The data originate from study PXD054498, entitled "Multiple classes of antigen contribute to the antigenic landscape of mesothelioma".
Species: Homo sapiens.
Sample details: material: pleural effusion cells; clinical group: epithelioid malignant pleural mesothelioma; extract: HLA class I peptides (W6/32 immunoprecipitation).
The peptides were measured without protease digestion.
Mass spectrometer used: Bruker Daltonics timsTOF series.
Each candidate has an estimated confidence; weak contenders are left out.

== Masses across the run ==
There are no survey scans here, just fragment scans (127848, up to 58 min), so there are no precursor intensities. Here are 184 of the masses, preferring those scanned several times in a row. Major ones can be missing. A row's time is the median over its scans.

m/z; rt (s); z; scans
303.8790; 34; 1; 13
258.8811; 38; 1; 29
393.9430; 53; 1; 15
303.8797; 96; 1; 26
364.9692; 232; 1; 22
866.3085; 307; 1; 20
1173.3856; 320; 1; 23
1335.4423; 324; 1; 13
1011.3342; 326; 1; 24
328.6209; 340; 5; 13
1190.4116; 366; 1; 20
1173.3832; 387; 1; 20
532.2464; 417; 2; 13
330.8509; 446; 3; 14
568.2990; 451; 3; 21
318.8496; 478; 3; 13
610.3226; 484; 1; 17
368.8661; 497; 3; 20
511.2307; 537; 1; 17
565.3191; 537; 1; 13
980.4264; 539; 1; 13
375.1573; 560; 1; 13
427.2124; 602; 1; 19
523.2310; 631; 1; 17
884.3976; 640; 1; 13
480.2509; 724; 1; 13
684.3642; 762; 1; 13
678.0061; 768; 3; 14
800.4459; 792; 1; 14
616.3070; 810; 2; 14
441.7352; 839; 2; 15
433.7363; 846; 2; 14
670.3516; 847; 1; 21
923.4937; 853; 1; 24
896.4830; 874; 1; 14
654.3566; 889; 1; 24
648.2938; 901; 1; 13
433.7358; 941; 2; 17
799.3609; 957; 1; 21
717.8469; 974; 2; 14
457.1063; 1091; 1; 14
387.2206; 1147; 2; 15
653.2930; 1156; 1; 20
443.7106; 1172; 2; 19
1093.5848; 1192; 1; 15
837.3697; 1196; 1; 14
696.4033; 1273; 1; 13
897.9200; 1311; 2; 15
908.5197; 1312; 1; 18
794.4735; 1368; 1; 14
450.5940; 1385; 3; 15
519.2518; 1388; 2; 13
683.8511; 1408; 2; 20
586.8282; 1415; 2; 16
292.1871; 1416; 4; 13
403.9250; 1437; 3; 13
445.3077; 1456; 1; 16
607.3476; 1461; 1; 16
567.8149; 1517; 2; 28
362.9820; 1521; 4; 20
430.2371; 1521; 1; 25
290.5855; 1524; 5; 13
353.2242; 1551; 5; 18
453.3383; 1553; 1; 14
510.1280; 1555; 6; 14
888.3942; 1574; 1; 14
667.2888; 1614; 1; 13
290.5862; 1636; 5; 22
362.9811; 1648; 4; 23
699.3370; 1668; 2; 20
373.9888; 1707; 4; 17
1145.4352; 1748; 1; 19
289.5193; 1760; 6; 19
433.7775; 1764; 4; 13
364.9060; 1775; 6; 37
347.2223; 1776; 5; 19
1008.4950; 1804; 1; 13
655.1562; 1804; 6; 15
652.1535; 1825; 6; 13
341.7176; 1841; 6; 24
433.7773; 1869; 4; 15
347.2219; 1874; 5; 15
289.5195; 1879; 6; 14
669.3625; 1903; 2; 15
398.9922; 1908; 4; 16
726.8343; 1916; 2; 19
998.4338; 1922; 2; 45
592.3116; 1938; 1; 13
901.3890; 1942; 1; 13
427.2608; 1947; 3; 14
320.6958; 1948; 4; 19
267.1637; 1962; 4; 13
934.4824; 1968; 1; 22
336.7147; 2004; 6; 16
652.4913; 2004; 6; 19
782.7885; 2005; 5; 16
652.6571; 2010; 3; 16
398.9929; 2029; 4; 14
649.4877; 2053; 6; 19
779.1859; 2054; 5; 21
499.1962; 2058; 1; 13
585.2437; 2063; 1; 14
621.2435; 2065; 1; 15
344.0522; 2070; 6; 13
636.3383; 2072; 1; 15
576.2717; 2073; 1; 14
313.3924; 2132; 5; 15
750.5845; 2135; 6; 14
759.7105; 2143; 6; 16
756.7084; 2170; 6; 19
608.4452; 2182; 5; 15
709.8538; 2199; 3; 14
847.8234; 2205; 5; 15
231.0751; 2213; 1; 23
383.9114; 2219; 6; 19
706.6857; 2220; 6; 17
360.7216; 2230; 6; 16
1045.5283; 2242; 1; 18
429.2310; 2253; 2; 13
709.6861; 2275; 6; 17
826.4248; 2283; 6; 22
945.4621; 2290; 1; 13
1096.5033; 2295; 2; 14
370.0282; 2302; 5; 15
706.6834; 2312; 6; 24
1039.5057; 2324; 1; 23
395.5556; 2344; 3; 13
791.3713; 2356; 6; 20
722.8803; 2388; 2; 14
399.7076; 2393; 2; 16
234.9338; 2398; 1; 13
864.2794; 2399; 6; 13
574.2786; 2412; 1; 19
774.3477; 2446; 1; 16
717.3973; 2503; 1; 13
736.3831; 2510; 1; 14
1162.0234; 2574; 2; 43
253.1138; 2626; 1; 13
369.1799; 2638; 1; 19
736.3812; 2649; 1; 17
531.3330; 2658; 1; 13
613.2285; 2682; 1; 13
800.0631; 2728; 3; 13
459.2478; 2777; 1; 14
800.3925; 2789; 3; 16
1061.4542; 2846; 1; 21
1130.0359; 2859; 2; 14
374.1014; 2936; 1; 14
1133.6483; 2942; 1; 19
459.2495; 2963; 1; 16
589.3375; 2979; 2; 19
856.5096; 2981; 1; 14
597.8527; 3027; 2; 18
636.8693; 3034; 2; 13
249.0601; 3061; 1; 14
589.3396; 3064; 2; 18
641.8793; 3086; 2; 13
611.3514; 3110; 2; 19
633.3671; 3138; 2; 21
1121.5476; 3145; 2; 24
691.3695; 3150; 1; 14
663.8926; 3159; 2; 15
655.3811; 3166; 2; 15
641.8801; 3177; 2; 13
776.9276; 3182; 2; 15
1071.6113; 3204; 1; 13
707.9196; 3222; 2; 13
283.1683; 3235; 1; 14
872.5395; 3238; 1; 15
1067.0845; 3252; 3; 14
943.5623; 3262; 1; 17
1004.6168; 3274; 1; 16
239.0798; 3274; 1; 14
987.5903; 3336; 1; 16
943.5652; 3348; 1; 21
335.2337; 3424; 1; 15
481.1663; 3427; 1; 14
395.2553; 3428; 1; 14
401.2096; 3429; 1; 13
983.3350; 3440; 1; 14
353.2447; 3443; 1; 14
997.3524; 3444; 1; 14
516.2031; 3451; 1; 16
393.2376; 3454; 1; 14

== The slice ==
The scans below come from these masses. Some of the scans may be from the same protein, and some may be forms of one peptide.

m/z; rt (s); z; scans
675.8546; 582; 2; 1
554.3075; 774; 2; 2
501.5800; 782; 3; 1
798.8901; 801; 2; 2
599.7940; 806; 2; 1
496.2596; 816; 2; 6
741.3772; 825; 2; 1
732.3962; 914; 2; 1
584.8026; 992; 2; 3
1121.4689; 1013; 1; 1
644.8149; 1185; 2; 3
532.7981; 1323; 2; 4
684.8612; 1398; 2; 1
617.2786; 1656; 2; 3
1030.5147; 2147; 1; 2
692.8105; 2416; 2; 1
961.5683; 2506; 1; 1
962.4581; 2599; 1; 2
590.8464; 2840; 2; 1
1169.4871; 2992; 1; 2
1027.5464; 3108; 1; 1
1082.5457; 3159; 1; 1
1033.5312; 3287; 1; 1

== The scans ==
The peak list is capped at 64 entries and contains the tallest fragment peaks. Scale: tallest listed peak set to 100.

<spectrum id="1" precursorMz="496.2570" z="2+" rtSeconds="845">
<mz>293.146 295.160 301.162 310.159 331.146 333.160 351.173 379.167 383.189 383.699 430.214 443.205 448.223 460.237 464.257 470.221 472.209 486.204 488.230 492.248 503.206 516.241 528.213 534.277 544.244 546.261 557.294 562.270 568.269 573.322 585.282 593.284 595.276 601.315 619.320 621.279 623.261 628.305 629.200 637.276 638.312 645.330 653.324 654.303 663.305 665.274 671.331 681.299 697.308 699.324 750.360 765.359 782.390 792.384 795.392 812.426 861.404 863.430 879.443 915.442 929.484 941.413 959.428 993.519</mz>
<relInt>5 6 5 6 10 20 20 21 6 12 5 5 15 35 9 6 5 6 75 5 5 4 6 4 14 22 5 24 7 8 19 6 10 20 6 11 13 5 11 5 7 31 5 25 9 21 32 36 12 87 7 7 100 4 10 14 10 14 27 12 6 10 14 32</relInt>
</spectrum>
Peak identities: -
Potential peptides: none found
Some peaks fit a peptide that may have been co-isolated: NPHVNHLY [z=2] - y2 at 295.160 | b4 at 448.223 | y4 at 546.261 | b5 at 562.270 | y5 at 645.330 | b6 at 699.324 | y6 at 782.390 | b7 at 812.426 | y7 at 879.443

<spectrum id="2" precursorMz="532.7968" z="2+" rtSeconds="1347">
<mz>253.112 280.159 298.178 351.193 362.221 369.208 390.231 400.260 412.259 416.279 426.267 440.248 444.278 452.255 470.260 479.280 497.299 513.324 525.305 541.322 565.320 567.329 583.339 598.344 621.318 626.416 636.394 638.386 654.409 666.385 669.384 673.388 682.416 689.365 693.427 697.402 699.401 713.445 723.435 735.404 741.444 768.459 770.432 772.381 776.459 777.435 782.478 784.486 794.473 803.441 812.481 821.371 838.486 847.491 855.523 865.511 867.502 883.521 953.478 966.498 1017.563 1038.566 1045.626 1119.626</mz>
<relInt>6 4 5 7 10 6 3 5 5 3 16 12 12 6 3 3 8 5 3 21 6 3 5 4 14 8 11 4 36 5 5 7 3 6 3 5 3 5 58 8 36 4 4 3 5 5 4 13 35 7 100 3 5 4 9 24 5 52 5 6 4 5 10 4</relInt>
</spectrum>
Peak identities: y2 +AY at 253.112 | y6 at 621.318 | b4 at 444.278 | b5 +P at 541.322 | b6 +I at 654.409 | b7 +S at 741.444 | b8 +A at 812.481 | b9 +A at 883.521 | b4-H2O at 426.267 | b6-H2O at 636.394 | b7-H2O at 723.435 | b7-H2O++ at 362.221 | b8-H2O at 794.473 | b9-H2O at 865.511 | a4 at 416.279 | a6 at 626.416 | a7 at 713.445 | a8 at 784.486 | a9 at 855.523 | internal-PIS-H2O at 280.159 | internal-PIS at 298.178 | internal-PISA at 369.208 | internal-PISAA at 440.248
Potential peptides:
1. KTLTPISAAY [confident]

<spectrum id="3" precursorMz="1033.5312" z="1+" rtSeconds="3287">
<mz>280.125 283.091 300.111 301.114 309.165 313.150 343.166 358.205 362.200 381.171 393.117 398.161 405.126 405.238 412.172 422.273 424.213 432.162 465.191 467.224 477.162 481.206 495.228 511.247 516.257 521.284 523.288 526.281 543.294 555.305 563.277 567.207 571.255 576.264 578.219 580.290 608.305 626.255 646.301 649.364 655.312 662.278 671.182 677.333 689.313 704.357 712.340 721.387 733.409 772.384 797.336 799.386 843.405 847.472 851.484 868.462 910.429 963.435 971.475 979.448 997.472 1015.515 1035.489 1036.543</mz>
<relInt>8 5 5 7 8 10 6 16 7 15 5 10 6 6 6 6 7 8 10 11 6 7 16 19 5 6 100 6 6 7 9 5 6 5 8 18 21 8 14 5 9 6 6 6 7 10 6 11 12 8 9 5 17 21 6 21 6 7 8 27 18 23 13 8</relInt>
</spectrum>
Peak identities: y2 +FF at 313.150 | y4 +PI at 523.288 | y6 +PI at 733.409 | y7 +N at 847.472 | b3 +GEN at 301.114 | b4 +P at 398.161 | b5 +I at 511.247 | b6 +P at 608.305 | b7 +I at 721.387 | b8 +F at 868.462 | b7-NH3 at 704.357 | prec-H2O at 1015.515 | internal-PIF at 358.205
Potential peptides:
1. GENPIPIFF [confident]

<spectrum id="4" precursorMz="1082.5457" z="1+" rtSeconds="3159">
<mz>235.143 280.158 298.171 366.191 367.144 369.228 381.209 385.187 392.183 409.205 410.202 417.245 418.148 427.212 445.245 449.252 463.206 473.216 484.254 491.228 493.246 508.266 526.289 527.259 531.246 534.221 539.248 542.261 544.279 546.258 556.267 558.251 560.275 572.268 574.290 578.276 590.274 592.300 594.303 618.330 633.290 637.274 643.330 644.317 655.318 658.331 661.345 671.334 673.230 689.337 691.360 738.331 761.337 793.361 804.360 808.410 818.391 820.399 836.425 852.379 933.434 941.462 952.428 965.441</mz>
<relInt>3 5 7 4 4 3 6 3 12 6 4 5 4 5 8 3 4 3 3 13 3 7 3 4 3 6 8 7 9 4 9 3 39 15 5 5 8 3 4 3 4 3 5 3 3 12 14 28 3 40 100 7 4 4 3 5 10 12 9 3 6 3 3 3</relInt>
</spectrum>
Peak identities: y4 at 493.246 | y5 +T at 594.303 | y6 +P at 691.360 | y7 +E at 820.399 | b3 +VYE at 392.183 | b5 +PT at 590.274 | b6 +V at 689.337 | b7 +F at 836.425 | y8-H2O at 965.441 | b5-H2O at 572.268 | b6-H2O at 671.334 | b7-H2O at 818.391 | b8-H2O at 933.434 | a2 at 235.143 | a6 at 661.345 | a7 at 808.410 | internal-PTV-H2O at 280.158 | internal-PTV at 298.171 | internal-EPTV at 427.212 | internal-PTVF at 445.245 | internal-TVFD at 463.206
Potential peptides:
1. VYEPTVFDL [probable]

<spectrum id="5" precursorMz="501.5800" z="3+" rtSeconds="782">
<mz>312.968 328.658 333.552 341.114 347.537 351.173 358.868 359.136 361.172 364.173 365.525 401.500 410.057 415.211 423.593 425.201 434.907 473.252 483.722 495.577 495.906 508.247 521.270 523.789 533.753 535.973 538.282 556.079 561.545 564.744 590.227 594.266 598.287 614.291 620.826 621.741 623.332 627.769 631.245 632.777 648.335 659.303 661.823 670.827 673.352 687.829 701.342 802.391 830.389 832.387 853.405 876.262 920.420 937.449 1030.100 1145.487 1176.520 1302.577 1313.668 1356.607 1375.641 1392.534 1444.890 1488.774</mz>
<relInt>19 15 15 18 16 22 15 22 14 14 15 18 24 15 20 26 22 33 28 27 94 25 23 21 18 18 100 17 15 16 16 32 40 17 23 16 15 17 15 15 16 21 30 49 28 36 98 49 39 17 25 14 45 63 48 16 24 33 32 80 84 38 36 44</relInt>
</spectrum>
Peak identities: y3 +DKY at 425.201 | y4 +L at 538.282 | y5 +Y at 701.342 | y5++ at 351.173 | y6 +E at 830.389 | y9 +EAD at 1145.487 | y11++ +TK at 687.829 | b6 at 673.352 | b7 +E at 802.391 | y4-NH3 at 521.270 | y9-NH3++ at 564.744 | y11-H2O at 1356.607 | b6-NH3++ at 328.658 | b10-NH3 at 1176.520 | prec-H2O+++ at 495.577 | prec-NH3+++ at 495.906
Potential peptides:
1. KTKEADEYLDKY [confident]

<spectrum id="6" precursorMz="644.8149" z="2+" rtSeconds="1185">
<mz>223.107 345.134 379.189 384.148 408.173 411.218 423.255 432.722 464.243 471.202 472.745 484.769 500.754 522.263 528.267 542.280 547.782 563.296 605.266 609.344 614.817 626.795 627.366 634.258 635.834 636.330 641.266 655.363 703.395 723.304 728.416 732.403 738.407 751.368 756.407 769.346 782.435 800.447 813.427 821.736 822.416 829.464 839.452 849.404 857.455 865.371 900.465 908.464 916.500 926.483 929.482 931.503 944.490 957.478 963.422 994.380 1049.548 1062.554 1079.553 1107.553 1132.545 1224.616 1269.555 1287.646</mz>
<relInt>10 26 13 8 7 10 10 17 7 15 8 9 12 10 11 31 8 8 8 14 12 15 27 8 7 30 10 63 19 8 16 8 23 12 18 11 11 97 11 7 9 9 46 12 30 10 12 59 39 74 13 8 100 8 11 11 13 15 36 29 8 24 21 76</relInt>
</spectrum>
Peak identities: y2 +YY at 345.134 | y5 +TTS at 634.258 | b4 at 542.280 | b5 +I at 655.363 | b6 +T at 756.407 | b7 +T at 857.455 | b8 +S at 944.490 | b8++ at 472.745 | b9 +Y at 1107.553 | b6-H2O at 738.407 | b7-H2O at 839.452 | b8-H2O at 926.483 | b8-NH3++ at 464.243 | a5 at 627.366 | a6 at 728.416 | a7 at 829.464 | a8 at 916.500 | a9 at 1079.553
Potential peptides:
1. RFHTITTSYY [confident]

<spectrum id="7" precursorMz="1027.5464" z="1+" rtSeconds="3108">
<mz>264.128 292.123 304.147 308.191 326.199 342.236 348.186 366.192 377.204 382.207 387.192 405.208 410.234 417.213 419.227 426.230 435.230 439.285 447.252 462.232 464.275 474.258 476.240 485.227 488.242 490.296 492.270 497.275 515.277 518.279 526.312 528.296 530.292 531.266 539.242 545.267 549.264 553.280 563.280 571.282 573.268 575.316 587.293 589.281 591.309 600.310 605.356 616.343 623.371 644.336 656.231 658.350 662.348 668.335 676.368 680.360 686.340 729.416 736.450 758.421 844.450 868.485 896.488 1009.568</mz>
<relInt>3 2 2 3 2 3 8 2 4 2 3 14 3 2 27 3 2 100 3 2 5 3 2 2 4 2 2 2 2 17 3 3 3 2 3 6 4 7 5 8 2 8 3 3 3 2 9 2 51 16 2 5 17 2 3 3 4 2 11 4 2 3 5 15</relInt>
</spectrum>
Peak identities: y7 at 680.360 | b3 +AYI at 348.186 | b4 +A at 419.227 | b6 +VG at 575.316 | b7 +S at 662.348 | y6-H2O at 591.309 | b7-H2O at 644.336 | b9-H2O at 844.450 | internal-YIAV at 447.252
Potential peptides:
1. AYIAVGSISF [confident]
Further peaks fit a co-eluting peptide: QYLPSPPLL [z=1] - b2 at 292.123 | y3 at 342.236 | b3 at 405.208 | y4 at 439.285 | y6 at 623.371 | b6 at 686.340 | y7 at 736.450 | b8 at 896.488

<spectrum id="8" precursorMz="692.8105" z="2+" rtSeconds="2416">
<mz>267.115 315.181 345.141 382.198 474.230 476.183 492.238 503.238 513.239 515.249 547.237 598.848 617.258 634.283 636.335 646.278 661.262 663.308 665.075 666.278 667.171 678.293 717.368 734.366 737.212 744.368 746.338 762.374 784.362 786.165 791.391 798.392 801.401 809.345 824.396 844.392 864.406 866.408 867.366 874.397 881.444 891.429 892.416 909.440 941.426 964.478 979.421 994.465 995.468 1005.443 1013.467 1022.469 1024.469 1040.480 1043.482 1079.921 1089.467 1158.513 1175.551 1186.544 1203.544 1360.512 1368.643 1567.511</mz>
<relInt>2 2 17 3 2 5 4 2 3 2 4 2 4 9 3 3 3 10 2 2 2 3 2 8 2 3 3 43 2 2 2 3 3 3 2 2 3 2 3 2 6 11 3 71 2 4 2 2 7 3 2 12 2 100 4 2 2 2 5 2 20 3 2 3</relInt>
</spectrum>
Peak identities: y2 +YY at 345.141 | y3 +M at 476.183 | b4 at 492.238 | b6 +GN at 663.308 | b7 +V at 762.374 | b8 +F at 909.440 | b9 +M at 1040.480 | b10 +Y at 1203.544 | b4-H2O at 474.230 | b6-NH3 at 646.278 | b7-H2O at 744.368 | b8-H2O at 891.429 | b8-NH3 at 892.416 | b9-H2O at 1022.469 | a8 at 881.444 | a10 at 1175.551
Potential peptides:
1. KSFEGNVFMYY [confident]

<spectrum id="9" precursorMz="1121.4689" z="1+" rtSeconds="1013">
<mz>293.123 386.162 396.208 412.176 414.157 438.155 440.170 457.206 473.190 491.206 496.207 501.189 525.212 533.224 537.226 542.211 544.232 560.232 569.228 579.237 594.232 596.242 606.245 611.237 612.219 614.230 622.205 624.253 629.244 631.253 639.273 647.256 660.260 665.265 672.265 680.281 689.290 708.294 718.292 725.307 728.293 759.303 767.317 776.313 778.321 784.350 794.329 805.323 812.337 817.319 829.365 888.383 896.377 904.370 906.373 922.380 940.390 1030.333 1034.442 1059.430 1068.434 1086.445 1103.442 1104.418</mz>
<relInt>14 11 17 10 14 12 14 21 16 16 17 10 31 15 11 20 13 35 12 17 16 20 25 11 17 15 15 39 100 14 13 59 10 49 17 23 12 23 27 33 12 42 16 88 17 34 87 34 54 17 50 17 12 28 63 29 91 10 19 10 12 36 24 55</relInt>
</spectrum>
Peak identities: y3 +FQY at 457.206 | y4 +S at 544.232 | y5 +S at 631.253 | y6 +S at 718.292 | y7 +S at 805.323 | y8 +T at 906.373 | y9 +Q at 1034.442 | b5 at 491.206 | b7 +SS at 665.265 | b8 +F at 812.337 | b9 +Q at 940.390 | y5-NH3 at 614.230 | y8-H2O at 888.383 | b5-H2O at 473.190 | b6-H2O at 560.232 | b7-H2O at 647.256 | b8-H2O at 794.329 | b9-H2O at 922.380 | prec-H2O at 1103.442 | prec-NH3 at 1104.418
Potential peptides:
1. SQTSSSSFQY [confident]

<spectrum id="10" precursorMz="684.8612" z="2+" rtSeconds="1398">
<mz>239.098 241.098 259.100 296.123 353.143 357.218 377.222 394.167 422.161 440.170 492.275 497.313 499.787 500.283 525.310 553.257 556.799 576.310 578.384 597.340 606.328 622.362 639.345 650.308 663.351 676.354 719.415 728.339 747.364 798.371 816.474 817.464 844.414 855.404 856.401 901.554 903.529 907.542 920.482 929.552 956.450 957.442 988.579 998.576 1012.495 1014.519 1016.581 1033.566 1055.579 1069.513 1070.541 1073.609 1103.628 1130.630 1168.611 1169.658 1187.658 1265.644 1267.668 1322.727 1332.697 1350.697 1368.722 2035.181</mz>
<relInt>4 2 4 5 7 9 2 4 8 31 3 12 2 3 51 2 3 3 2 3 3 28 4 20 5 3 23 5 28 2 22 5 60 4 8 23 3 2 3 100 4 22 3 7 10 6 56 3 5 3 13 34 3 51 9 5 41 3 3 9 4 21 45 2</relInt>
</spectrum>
Peak identities: y2 +GY at 239.098 | y3 +G at 296.123 | y4 +G at 353.143 | y5 +S at 440.170 | y6 +I at 553.257 | y7 +P at 650.308 | y8 +P at 747.364 | y9 +P at 844.414 | y11 +PA at 1012.495 | y12 +R at 1168.611 | b3 +SLR at 357.218 | b5 +PA at 525.310 | b6 +P at 622.362 | b7 +P at 719.415 | b8 +P at 816.474 | b9 +I at 929.552 | b10 +S at 1016.581 | b11 +G at 1073.609 | b12 +G at 1130.630 | b13 +G at 1187.658 | y5-H2O at 422.161 | b10-H2O at 998.576 | b10-H2O++ at 499.787 | b10-NH3++ at 500.283 | b11-H2O at 1055.579 | b12-H2O++ at 556.799 | a5 at 497.313 | a9 at 901.554 | a10 at 988.579 | prec-NH3++ at 676.354 | prec at 1368.722 | internal-SGGG at 259.100 | internal-PPPIS at 492.275 | b8 isotope at 817.464
Potential peptides:
1. SLRPAPPPISGGGY [confident]

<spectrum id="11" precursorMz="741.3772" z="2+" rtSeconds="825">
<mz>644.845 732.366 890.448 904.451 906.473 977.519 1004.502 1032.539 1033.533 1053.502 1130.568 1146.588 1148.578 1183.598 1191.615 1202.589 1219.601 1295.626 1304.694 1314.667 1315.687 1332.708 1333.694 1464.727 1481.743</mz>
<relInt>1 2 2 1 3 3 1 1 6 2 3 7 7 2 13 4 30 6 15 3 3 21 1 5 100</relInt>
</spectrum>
Peak identities: y9 at 890.448 | y10 +Y at 1053.502 | y12 +NK at 1295.626 | b8 at 906.473 | b9 +A at 977.519 | b11 +GN at 1148.578 | b12 +A at 1219.601 | b13 +L at 1332.708 | b11-H2O at 1130.568 | b12-NH3 at 1202.589 | b13-H2O at 1314.667 | b13-NH3 at 1315.687 | a12 at 1191.615 | a13 at 1304.694 | prec-H2O++ at 732.366 | prec at 1481.743 | b13 isotope at 1333.694
Potential peptides:
1. SVNKYRGTAGNALM [confident]

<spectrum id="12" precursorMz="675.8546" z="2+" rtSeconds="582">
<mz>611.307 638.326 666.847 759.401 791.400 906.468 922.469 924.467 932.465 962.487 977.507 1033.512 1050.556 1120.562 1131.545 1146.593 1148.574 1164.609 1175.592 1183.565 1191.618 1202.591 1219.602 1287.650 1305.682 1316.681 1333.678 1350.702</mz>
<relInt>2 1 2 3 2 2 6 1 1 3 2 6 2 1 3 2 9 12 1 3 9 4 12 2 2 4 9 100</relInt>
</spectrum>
Against scan 11, the neutral mass is about 131.05 Da lighter. The peaks in common include scan 11's b8, b9, b11 and b12. Moved by the same mass: that scan's y9 to 759.401 (y8 here), y10 to 922.469 (y9 here).
Peak identities: y8 at 759.401 | y9 +Y at 922.469 | y10 +K at 1050.556 | y11 +N at 1164.609 | b8 at 906.468 | b9 +A at 977.507 | b11 +GN at 1148.574 | b12 +A at 1219.602 | y11-H2O at 1146.593 | b11-NH3 at 1131.545 | b12-NH3 at 1202.591 | a11 at 1120.562 | a12 at 1191.618 | prec-H2O++ at 666.847 | prec at 1350.702
Potential peptides:
1. SVNKYRGTAGNAL [confident]

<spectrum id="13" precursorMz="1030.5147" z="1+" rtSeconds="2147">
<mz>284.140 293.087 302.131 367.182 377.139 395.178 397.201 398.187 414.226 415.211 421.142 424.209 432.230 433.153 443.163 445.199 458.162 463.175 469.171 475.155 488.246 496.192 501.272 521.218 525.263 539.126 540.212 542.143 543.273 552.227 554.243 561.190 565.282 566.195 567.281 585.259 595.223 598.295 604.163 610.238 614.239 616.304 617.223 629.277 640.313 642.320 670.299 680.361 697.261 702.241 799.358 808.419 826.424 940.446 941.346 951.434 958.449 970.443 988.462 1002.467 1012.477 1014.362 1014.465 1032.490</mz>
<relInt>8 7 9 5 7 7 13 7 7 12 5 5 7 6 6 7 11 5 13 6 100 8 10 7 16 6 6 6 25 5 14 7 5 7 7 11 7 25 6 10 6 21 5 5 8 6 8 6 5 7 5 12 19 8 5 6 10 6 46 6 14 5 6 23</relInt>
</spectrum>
Peak identities: y4 at 488.246 | y5 +Q at 616.304 | b3 +AET at 302.131 | b4 +L at 415.211 | b5 +Q at 543.273 | b8 +PSV at 826.424 | y5-H2O at 598.295 | b4-H2O at 397.201 | b5-H2O at 525.263 | b8-H2O at 808.419
Potential peptides:
1. AETLQPSVW [confident]

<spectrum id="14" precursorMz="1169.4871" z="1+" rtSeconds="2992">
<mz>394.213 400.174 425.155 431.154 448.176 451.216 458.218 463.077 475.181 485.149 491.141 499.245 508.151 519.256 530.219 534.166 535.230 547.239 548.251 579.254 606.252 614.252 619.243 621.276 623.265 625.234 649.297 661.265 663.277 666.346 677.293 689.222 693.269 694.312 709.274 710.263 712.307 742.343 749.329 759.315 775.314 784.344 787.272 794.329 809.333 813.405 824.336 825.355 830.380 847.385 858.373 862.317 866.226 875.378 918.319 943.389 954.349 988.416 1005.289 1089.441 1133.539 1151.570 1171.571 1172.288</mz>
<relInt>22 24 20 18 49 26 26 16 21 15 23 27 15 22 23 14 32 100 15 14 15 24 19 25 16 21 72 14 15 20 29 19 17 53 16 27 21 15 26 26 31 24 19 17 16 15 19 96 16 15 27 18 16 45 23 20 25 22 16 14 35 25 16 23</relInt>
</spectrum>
Relative to scan 8, this peptide measures about 215.13 Da lighter. Moved by the same mass: that scan's b6 to 448.176 (b4 here), b7 to 547.239 (b5 here), b8 to 694.312 (b6 here), b9 to 825.355 (b7 here), b10 to 988.416 (b8 here).
Peak identities: y4 at 623.265 | b4 at 448.176 | b5 +V at 547.239 | b6 +F at 694.312 | b7 +M at 825.355 | b8 +Y at 988.416 | b4-NH3 at 431.154 | b5-NH3 at 530.219 | b6-NH3 at 677.293 | a5 at 519.256 | internal-EGNV at 400.174 | b5 isotope at 548.251
Potential peptides:
1. FEGNVFMYY [confident]

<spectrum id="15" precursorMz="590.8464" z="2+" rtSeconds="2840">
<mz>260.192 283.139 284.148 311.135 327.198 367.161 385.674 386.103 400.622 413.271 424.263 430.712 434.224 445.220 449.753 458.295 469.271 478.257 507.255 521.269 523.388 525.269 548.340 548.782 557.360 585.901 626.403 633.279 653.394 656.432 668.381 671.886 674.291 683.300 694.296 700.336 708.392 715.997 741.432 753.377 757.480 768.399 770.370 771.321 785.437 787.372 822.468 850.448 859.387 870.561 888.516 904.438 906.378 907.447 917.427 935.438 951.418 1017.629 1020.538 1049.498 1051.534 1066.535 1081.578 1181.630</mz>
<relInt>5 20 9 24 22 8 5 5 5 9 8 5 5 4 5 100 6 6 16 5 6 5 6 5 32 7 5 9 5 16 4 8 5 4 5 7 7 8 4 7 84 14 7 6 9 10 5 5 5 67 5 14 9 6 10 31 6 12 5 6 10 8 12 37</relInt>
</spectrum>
Peak identities: y2 +KL at 260.192 | y4 +PT at 458.295 | y5 +V at 557.360 | y6 +V at 656.432 | y7 +T at 757.480 | y8 +I at 870.561 | y9 +F at 1017.629 | b2 +YF at 311.135 | b4 +IT at 525.269 | b4-H2O at 507.255 | a2 at 283.139 | internal-PTK at 327.198 | internal-ITVV at 413.271
Potential peptides:
1. YFITVVPTKL [confident]

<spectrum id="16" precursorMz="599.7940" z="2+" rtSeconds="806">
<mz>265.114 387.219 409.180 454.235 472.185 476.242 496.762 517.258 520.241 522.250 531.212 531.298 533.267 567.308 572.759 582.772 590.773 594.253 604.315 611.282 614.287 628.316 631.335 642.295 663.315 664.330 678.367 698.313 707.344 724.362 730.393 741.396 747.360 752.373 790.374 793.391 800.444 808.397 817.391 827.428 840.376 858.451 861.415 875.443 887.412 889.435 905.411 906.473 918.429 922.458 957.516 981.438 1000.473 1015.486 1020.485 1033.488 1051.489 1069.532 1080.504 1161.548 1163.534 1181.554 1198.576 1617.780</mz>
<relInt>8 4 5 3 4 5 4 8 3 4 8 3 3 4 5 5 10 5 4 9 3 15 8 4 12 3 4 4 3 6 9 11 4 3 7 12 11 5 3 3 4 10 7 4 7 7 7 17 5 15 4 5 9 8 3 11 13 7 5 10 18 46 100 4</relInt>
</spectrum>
Peak identities: y4 at 522.250 | y5 +R at 678.367 | y6 +D at 793.391 | y7 +L at 906.473 | y8 +Y at 1069.532 | b7 at 905.411 | b8 +K at 1033.488 | b8++ at 517.258 | y7-NH3 at 889.435 | b7-H2O at 887.412 | b8-H2O at 1015.486 | a2 at 265.114 | prec-H2O++ at 590.773 | prec at 1198.576
Potential peptides:
1. EYLDRNNKF [confident]

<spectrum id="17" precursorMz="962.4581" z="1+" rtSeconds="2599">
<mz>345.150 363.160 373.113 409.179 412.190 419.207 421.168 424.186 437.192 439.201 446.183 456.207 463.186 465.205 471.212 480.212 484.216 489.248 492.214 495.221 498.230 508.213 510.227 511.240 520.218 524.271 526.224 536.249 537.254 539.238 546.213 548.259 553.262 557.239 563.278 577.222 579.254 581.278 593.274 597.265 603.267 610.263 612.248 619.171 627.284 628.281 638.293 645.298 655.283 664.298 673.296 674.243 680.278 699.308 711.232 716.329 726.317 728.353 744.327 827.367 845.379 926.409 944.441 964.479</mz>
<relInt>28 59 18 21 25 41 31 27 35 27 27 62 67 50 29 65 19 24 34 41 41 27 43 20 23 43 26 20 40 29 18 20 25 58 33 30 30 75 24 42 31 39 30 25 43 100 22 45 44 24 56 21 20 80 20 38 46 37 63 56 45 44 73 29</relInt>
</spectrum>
Peak identities: y5 at 524.271 | y6 +G at 581.278 | y7 +F at 728.353 | b4 at 439.201 | b5 +S at 526.224 | b6 +F at 673.296 | b7 +A at 744.327 | b8 +T at 845.379 | y6-H2O at 563.278 | b5-H2O at 508.213 | b6-H2O at 655.283 | b7-H2O at 726.317 | b8-H2O at 827.367 | a5 at 498.230 | a6 at 645.298 | a7 at 716.329 | prec-H2O at 944.441 | internal-GSFA at 363.160
Potential peptides:
1. AYFGSFATV [confident]

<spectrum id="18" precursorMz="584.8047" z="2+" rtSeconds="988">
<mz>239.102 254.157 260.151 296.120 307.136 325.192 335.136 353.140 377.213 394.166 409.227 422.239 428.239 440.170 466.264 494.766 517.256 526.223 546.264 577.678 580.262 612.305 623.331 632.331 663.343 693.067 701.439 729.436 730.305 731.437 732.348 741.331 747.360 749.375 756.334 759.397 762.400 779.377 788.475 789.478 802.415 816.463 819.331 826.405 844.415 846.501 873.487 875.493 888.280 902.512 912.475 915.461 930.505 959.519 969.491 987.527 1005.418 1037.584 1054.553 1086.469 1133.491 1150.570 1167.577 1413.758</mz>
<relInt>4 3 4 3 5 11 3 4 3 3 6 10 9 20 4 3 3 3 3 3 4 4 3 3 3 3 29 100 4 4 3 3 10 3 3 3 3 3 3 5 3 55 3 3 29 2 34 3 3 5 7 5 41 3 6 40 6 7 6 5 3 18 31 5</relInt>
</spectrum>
Relative to scan 10, this peptide measures about 200.11 Da lighter. The peaks in common include scan 10's y2, y3, y4, y5, y8 and y9. Moved by the same mass: scan 10's b5 to 325.192 (b3 here), b6 to 422.239 (b4 here), b9 to 729.436 (b7 here), b10 to 816.463 (b8 here), b11 to 873.487 (b9 here).
Peak identities: y2 +GY at 239.102 | y3 +G at 296.120 | y4 +G at 353.140 | y5 +S at 440.170 | y8 +PPI at 747.360 | y9 +P at 844.415 | y10 +A at 915.461 | b2 +RP at 254.157 | b3 +A at 325.192 | b4 +P at 422.239 | b7 +PPI at 729.436 | b8 +S at 816.463 | b9 +G at 873.487 | b10 +G at 930.505 | b11 +G at 987.527 | y4-H2O at 335.136 | y9-H2O at 826.405 | b9-H2O++ at 428.239 | b10-H2O at 912.475 | b11-H2O at 969.491 | a7 at 701.439 | a8 at 788.475 | a10 at 902.512 | a11 at 959.519
Potential peptides:
1. RPAPPPISGGGY [confident]

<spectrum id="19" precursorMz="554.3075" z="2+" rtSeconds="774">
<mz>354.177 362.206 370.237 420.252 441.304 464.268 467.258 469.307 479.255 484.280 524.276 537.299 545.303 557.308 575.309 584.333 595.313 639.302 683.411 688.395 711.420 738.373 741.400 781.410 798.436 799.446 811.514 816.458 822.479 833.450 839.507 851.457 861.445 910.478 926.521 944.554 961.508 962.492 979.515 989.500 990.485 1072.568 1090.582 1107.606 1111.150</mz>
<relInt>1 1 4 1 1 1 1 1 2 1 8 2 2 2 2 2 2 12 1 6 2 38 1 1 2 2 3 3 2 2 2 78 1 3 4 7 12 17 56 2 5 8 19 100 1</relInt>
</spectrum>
Peak identities: y4 at 524.276 | y5 +D at 639.302 | y6 +V at 738.373 | y7 +I at 851.457 | y8 +Q at 979.515 | b3 +KQI at 370.237 | b4 +V at 469.307 | b5 +D at 584.333 | b7 +RV at 839.507 | b7++ at 420.252 | b8 +S at 926.521 | y7-H2O at 833.450 | y8-H2O at 961.508 | y8-NH3 at 962.492 | b6-NH3++ at 362.206 | b7-NH3 at 822.479 | a7 at 811.514 | prec-H2O++ at 545.303 | prec at 1107.606 | internal-IVDR at 484.280
Potential peptides:
1. KQIVDRVSY [confident]

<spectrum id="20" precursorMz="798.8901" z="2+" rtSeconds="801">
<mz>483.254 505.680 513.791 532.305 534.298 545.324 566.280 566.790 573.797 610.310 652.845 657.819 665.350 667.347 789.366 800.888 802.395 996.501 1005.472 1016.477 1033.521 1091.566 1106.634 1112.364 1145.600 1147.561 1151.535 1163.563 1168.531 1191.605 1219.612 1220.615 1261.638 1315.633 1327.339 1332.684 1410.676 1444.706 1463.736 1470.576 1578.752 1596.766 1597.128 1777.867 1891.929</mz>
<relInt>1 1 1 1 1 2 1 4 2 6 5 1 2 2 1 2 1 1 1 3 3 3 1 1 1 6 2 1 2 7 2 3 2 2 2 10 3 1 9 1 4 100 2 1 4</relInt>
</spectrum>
Compared with scan 11, the neutral mass is about 115.03 Da heavier. Shared peaks include scan 11's b12 and b13. Shifted by that mass: that scan's y9 to 1005.472 (y10 here), y10 to 1168.531 (y11 here), y12 to 1410.676 (y13 here).
Peak identities: y10 at 1005.472 | y11 +Y at 1168.531 | y13 +NK at 1410.676 | b12 at 1219.612 | b12++ at 610.310 | b13 +L at 1332.684 | b14 +M at 1463.736 | b11-NH3++ at 566.280 | a12 at 1191.605 | prec at 1596.766 | b12 isotope at 1220.615
Potential peptides:
1. SVNKYRGTAGNALMD [probable]

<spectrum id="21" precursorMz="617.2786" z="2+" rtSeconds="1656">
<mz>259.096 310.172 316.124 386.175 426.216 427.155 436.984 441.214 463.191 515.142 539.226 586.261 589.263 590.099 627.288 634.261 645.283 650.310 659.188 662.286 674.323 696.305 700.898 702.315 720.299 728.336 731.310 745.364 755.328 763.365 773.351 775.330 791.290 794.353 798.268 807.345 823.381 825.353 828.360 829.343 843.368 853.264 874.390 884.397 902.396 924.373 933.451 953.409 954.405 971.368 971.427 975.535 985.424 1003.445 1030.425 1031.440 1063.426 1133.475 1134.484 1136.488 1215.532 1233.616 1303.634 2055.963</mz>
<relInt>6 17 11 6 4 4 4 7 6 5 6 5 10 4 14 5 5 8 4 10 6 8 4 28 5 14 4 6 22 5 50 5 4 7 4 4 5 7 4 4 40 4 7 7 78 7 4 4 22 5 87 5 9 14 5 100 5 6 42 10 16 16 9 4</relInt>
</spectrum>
Peak identities: y2 +KY at 310.172 | y3 +M at 441.214 | y4 +W at 627.288 | y5 +T at 728.336 | y6 +D at 843.368 | y7 +Q at 971.427 | y8 +Y at 1134.484 | b7 at 924.373 | y6-H2O at 825.353 | y7-H2O at 953.409 | y7-NH3 at 954.405 | b5-H2O at 589.263 | b6-H2O at 775.330
Potential peptides:
1. VYQDTWMKY [confident]

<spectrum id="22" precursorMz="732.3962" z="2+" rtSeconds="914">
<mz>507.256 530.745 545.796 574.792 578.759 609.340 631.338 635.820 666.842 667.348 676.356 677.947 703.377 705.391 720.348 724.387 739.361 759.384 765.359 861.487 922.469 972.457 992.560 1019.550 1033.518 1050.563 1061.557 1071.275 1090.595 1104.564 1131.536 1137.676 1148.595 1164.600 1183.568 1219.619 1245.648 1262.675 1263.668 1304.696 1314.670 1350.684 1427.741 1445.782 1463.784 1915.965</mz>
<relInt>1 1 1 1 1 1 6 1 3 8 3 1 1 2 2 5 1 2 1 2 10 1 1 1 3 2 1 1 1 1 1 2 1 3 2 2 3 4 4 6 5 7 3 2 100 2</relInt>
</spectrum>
Relative to scan 12, the neutral mass is about 113.08 Da heavier. Shared peaks include scan 12's y8, y9, y10 and y11. Moved by the same mass: that scan's b8 to 1019.550 (b9 here), b9 to 1090.595 (b10 here).
Peak identities: y8 at 759.384 | y9 +Y at 922.469 | y10 +K at 1050.563 | y11 +N at 1164.600 | y12 +V at 1263.668 | y13 +S at 1350.684 | b6 at 705.391 | b7 +R at 861.487 | b9 +GT at 1019.550 | b10 +A at 1090.595 | b10++ at 545.796 | b12++ +GN at 631.338 | b13++ +A at 666.842 | y10-NH3 at 1033.518 | y12-H2O at 1245.648 | y13-NH3++ at 667.348 | b13-H2O at 1314.670 | prec at 1463.784
Potential peptides:
1. ISVNKYRGTAGNAL [confident]

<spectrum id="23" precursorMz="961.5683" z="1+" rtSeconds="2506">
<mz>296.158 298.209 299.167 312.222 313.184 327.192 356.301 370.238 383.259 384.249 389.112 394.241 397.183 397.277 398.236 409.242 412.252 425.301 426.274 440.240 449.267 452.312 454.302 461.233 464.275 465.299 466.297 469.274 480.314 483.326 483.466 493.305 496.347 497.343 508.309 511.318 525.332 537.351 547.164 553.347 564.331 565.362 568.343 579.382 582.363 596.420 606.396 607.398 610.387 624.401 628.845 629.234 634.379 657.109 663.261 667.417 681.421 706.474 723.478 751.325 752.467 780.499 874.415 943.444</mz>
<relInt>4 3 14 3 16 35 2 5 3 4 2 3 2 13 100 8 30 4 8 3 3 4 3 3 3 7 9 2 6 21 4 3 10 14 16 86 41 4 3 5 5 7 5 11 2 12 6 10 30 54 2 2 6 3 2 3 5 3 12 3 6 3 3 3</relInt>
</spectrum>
Peak identities: y5 at 564.331 | b3 +VVQ at 327.192 | b4 +A at 398.236 | b5 +L at 511.318 | b6 +I at 624.401 | b7 +V at 723.478 | b8 +G at 780.499 | b5-H2O at 493.305 | b6-H2O at 606.396 | a4 at 370.238 | a5 at 483.326 | internal-ALI at 298.209 | internal-VQA at 299.167 | internal-QAL at 313.184 | internal-LIVG at 383.259 | internal-ALIV at 397.277 | internal-VQAL at 412.252
Potential peptides:
1. VVQALIVGY [probable]

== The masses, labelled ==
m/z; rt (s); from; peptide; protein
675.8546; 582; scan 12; SVNKYRGTAGNAL; FGB
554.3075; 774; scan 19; KQIVDRVSY; MGRN1
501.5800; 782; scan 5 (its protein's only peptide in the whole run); KTKEADEYLDKY; CENPF (rests on one peptide)
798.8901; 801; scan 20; SVNKYRGTAGNALMD; FGB
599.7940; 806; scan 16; EYLDRNNKF; UBR1
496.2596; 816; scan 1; unknown; -
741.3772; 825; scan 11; SVNKYRGTAGNALM; FGB
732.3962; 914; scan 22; ISVNKYRGTAGNAL; FGB
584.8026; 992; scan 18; RPAPPPISGGGY; FGB
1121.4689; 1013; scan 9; SQTSSSSFQY; FGB
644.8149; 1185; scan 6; RFHTITTSYY; RAB10
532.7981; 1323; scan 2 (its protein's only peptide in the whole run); KTLTPISAAY; ATIC (rests on one peptide)
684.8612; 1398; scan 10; SLRPAPPPISGGGY; FGB
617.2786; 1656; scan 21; VYQDTWMKY; ERGIC2
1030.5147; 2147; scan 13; AETLQPSVW; TMEM175
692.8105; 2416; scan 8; KSFEGNVFMYY; TMEM30A
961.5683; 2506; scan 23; VVQALIVGY; TMEM175
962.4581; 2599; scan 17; AYFGSFATV; TMEM175
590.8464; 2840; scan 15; YFITVVPTKL; ERGIC2
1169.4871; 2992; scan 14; FEGNVFMYY; TMEM30A
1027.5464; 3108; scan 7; AYIAVGSISF; TMEM30A
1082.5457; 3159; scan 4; VYEPTVFDL; ERGIC2
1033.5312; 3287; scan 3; GENPIPIFF; UBR1

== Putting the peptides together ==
- Scans 3 and 16: 2 peptides of E3 ubiquitin-protein ligase UBR1 (UBR1, Q8IWV7). These scans cover residues 451-459 and 1253-1261 of its 1749 residues.
- Scans 4, 15 and 21: 3 peptides of Endoplasmic reticulum-Golgi intermediate compartment protein 2 (ERGIC2, Q96RQ1). These scans cover residues 54-62, 108-116 and 249-258 of its 377 residues.
- Scans 7, 8 and 14: 3 peptides of Cell cycle control protein 50A (TMEM30A, Q9NV96). These scans cover residues 112-122 and 328-337 of its 361 residues.
- Scans 9, 10, 11, 12, 18, 20 and 22: 7 peptides of Fibrinogen beta chain (FGB, P02675). These scans cover residues 58-71, 138-147 and 370-385 of its 491 residues.
- Scans 13, 17 and 23: 3 peptides of Endosomal/lysosomal proton channel TMEM175 (TMEM175, Q9BSA9). These scans cover residues 152-160, 312-320 and 402-410 of its 504 residues.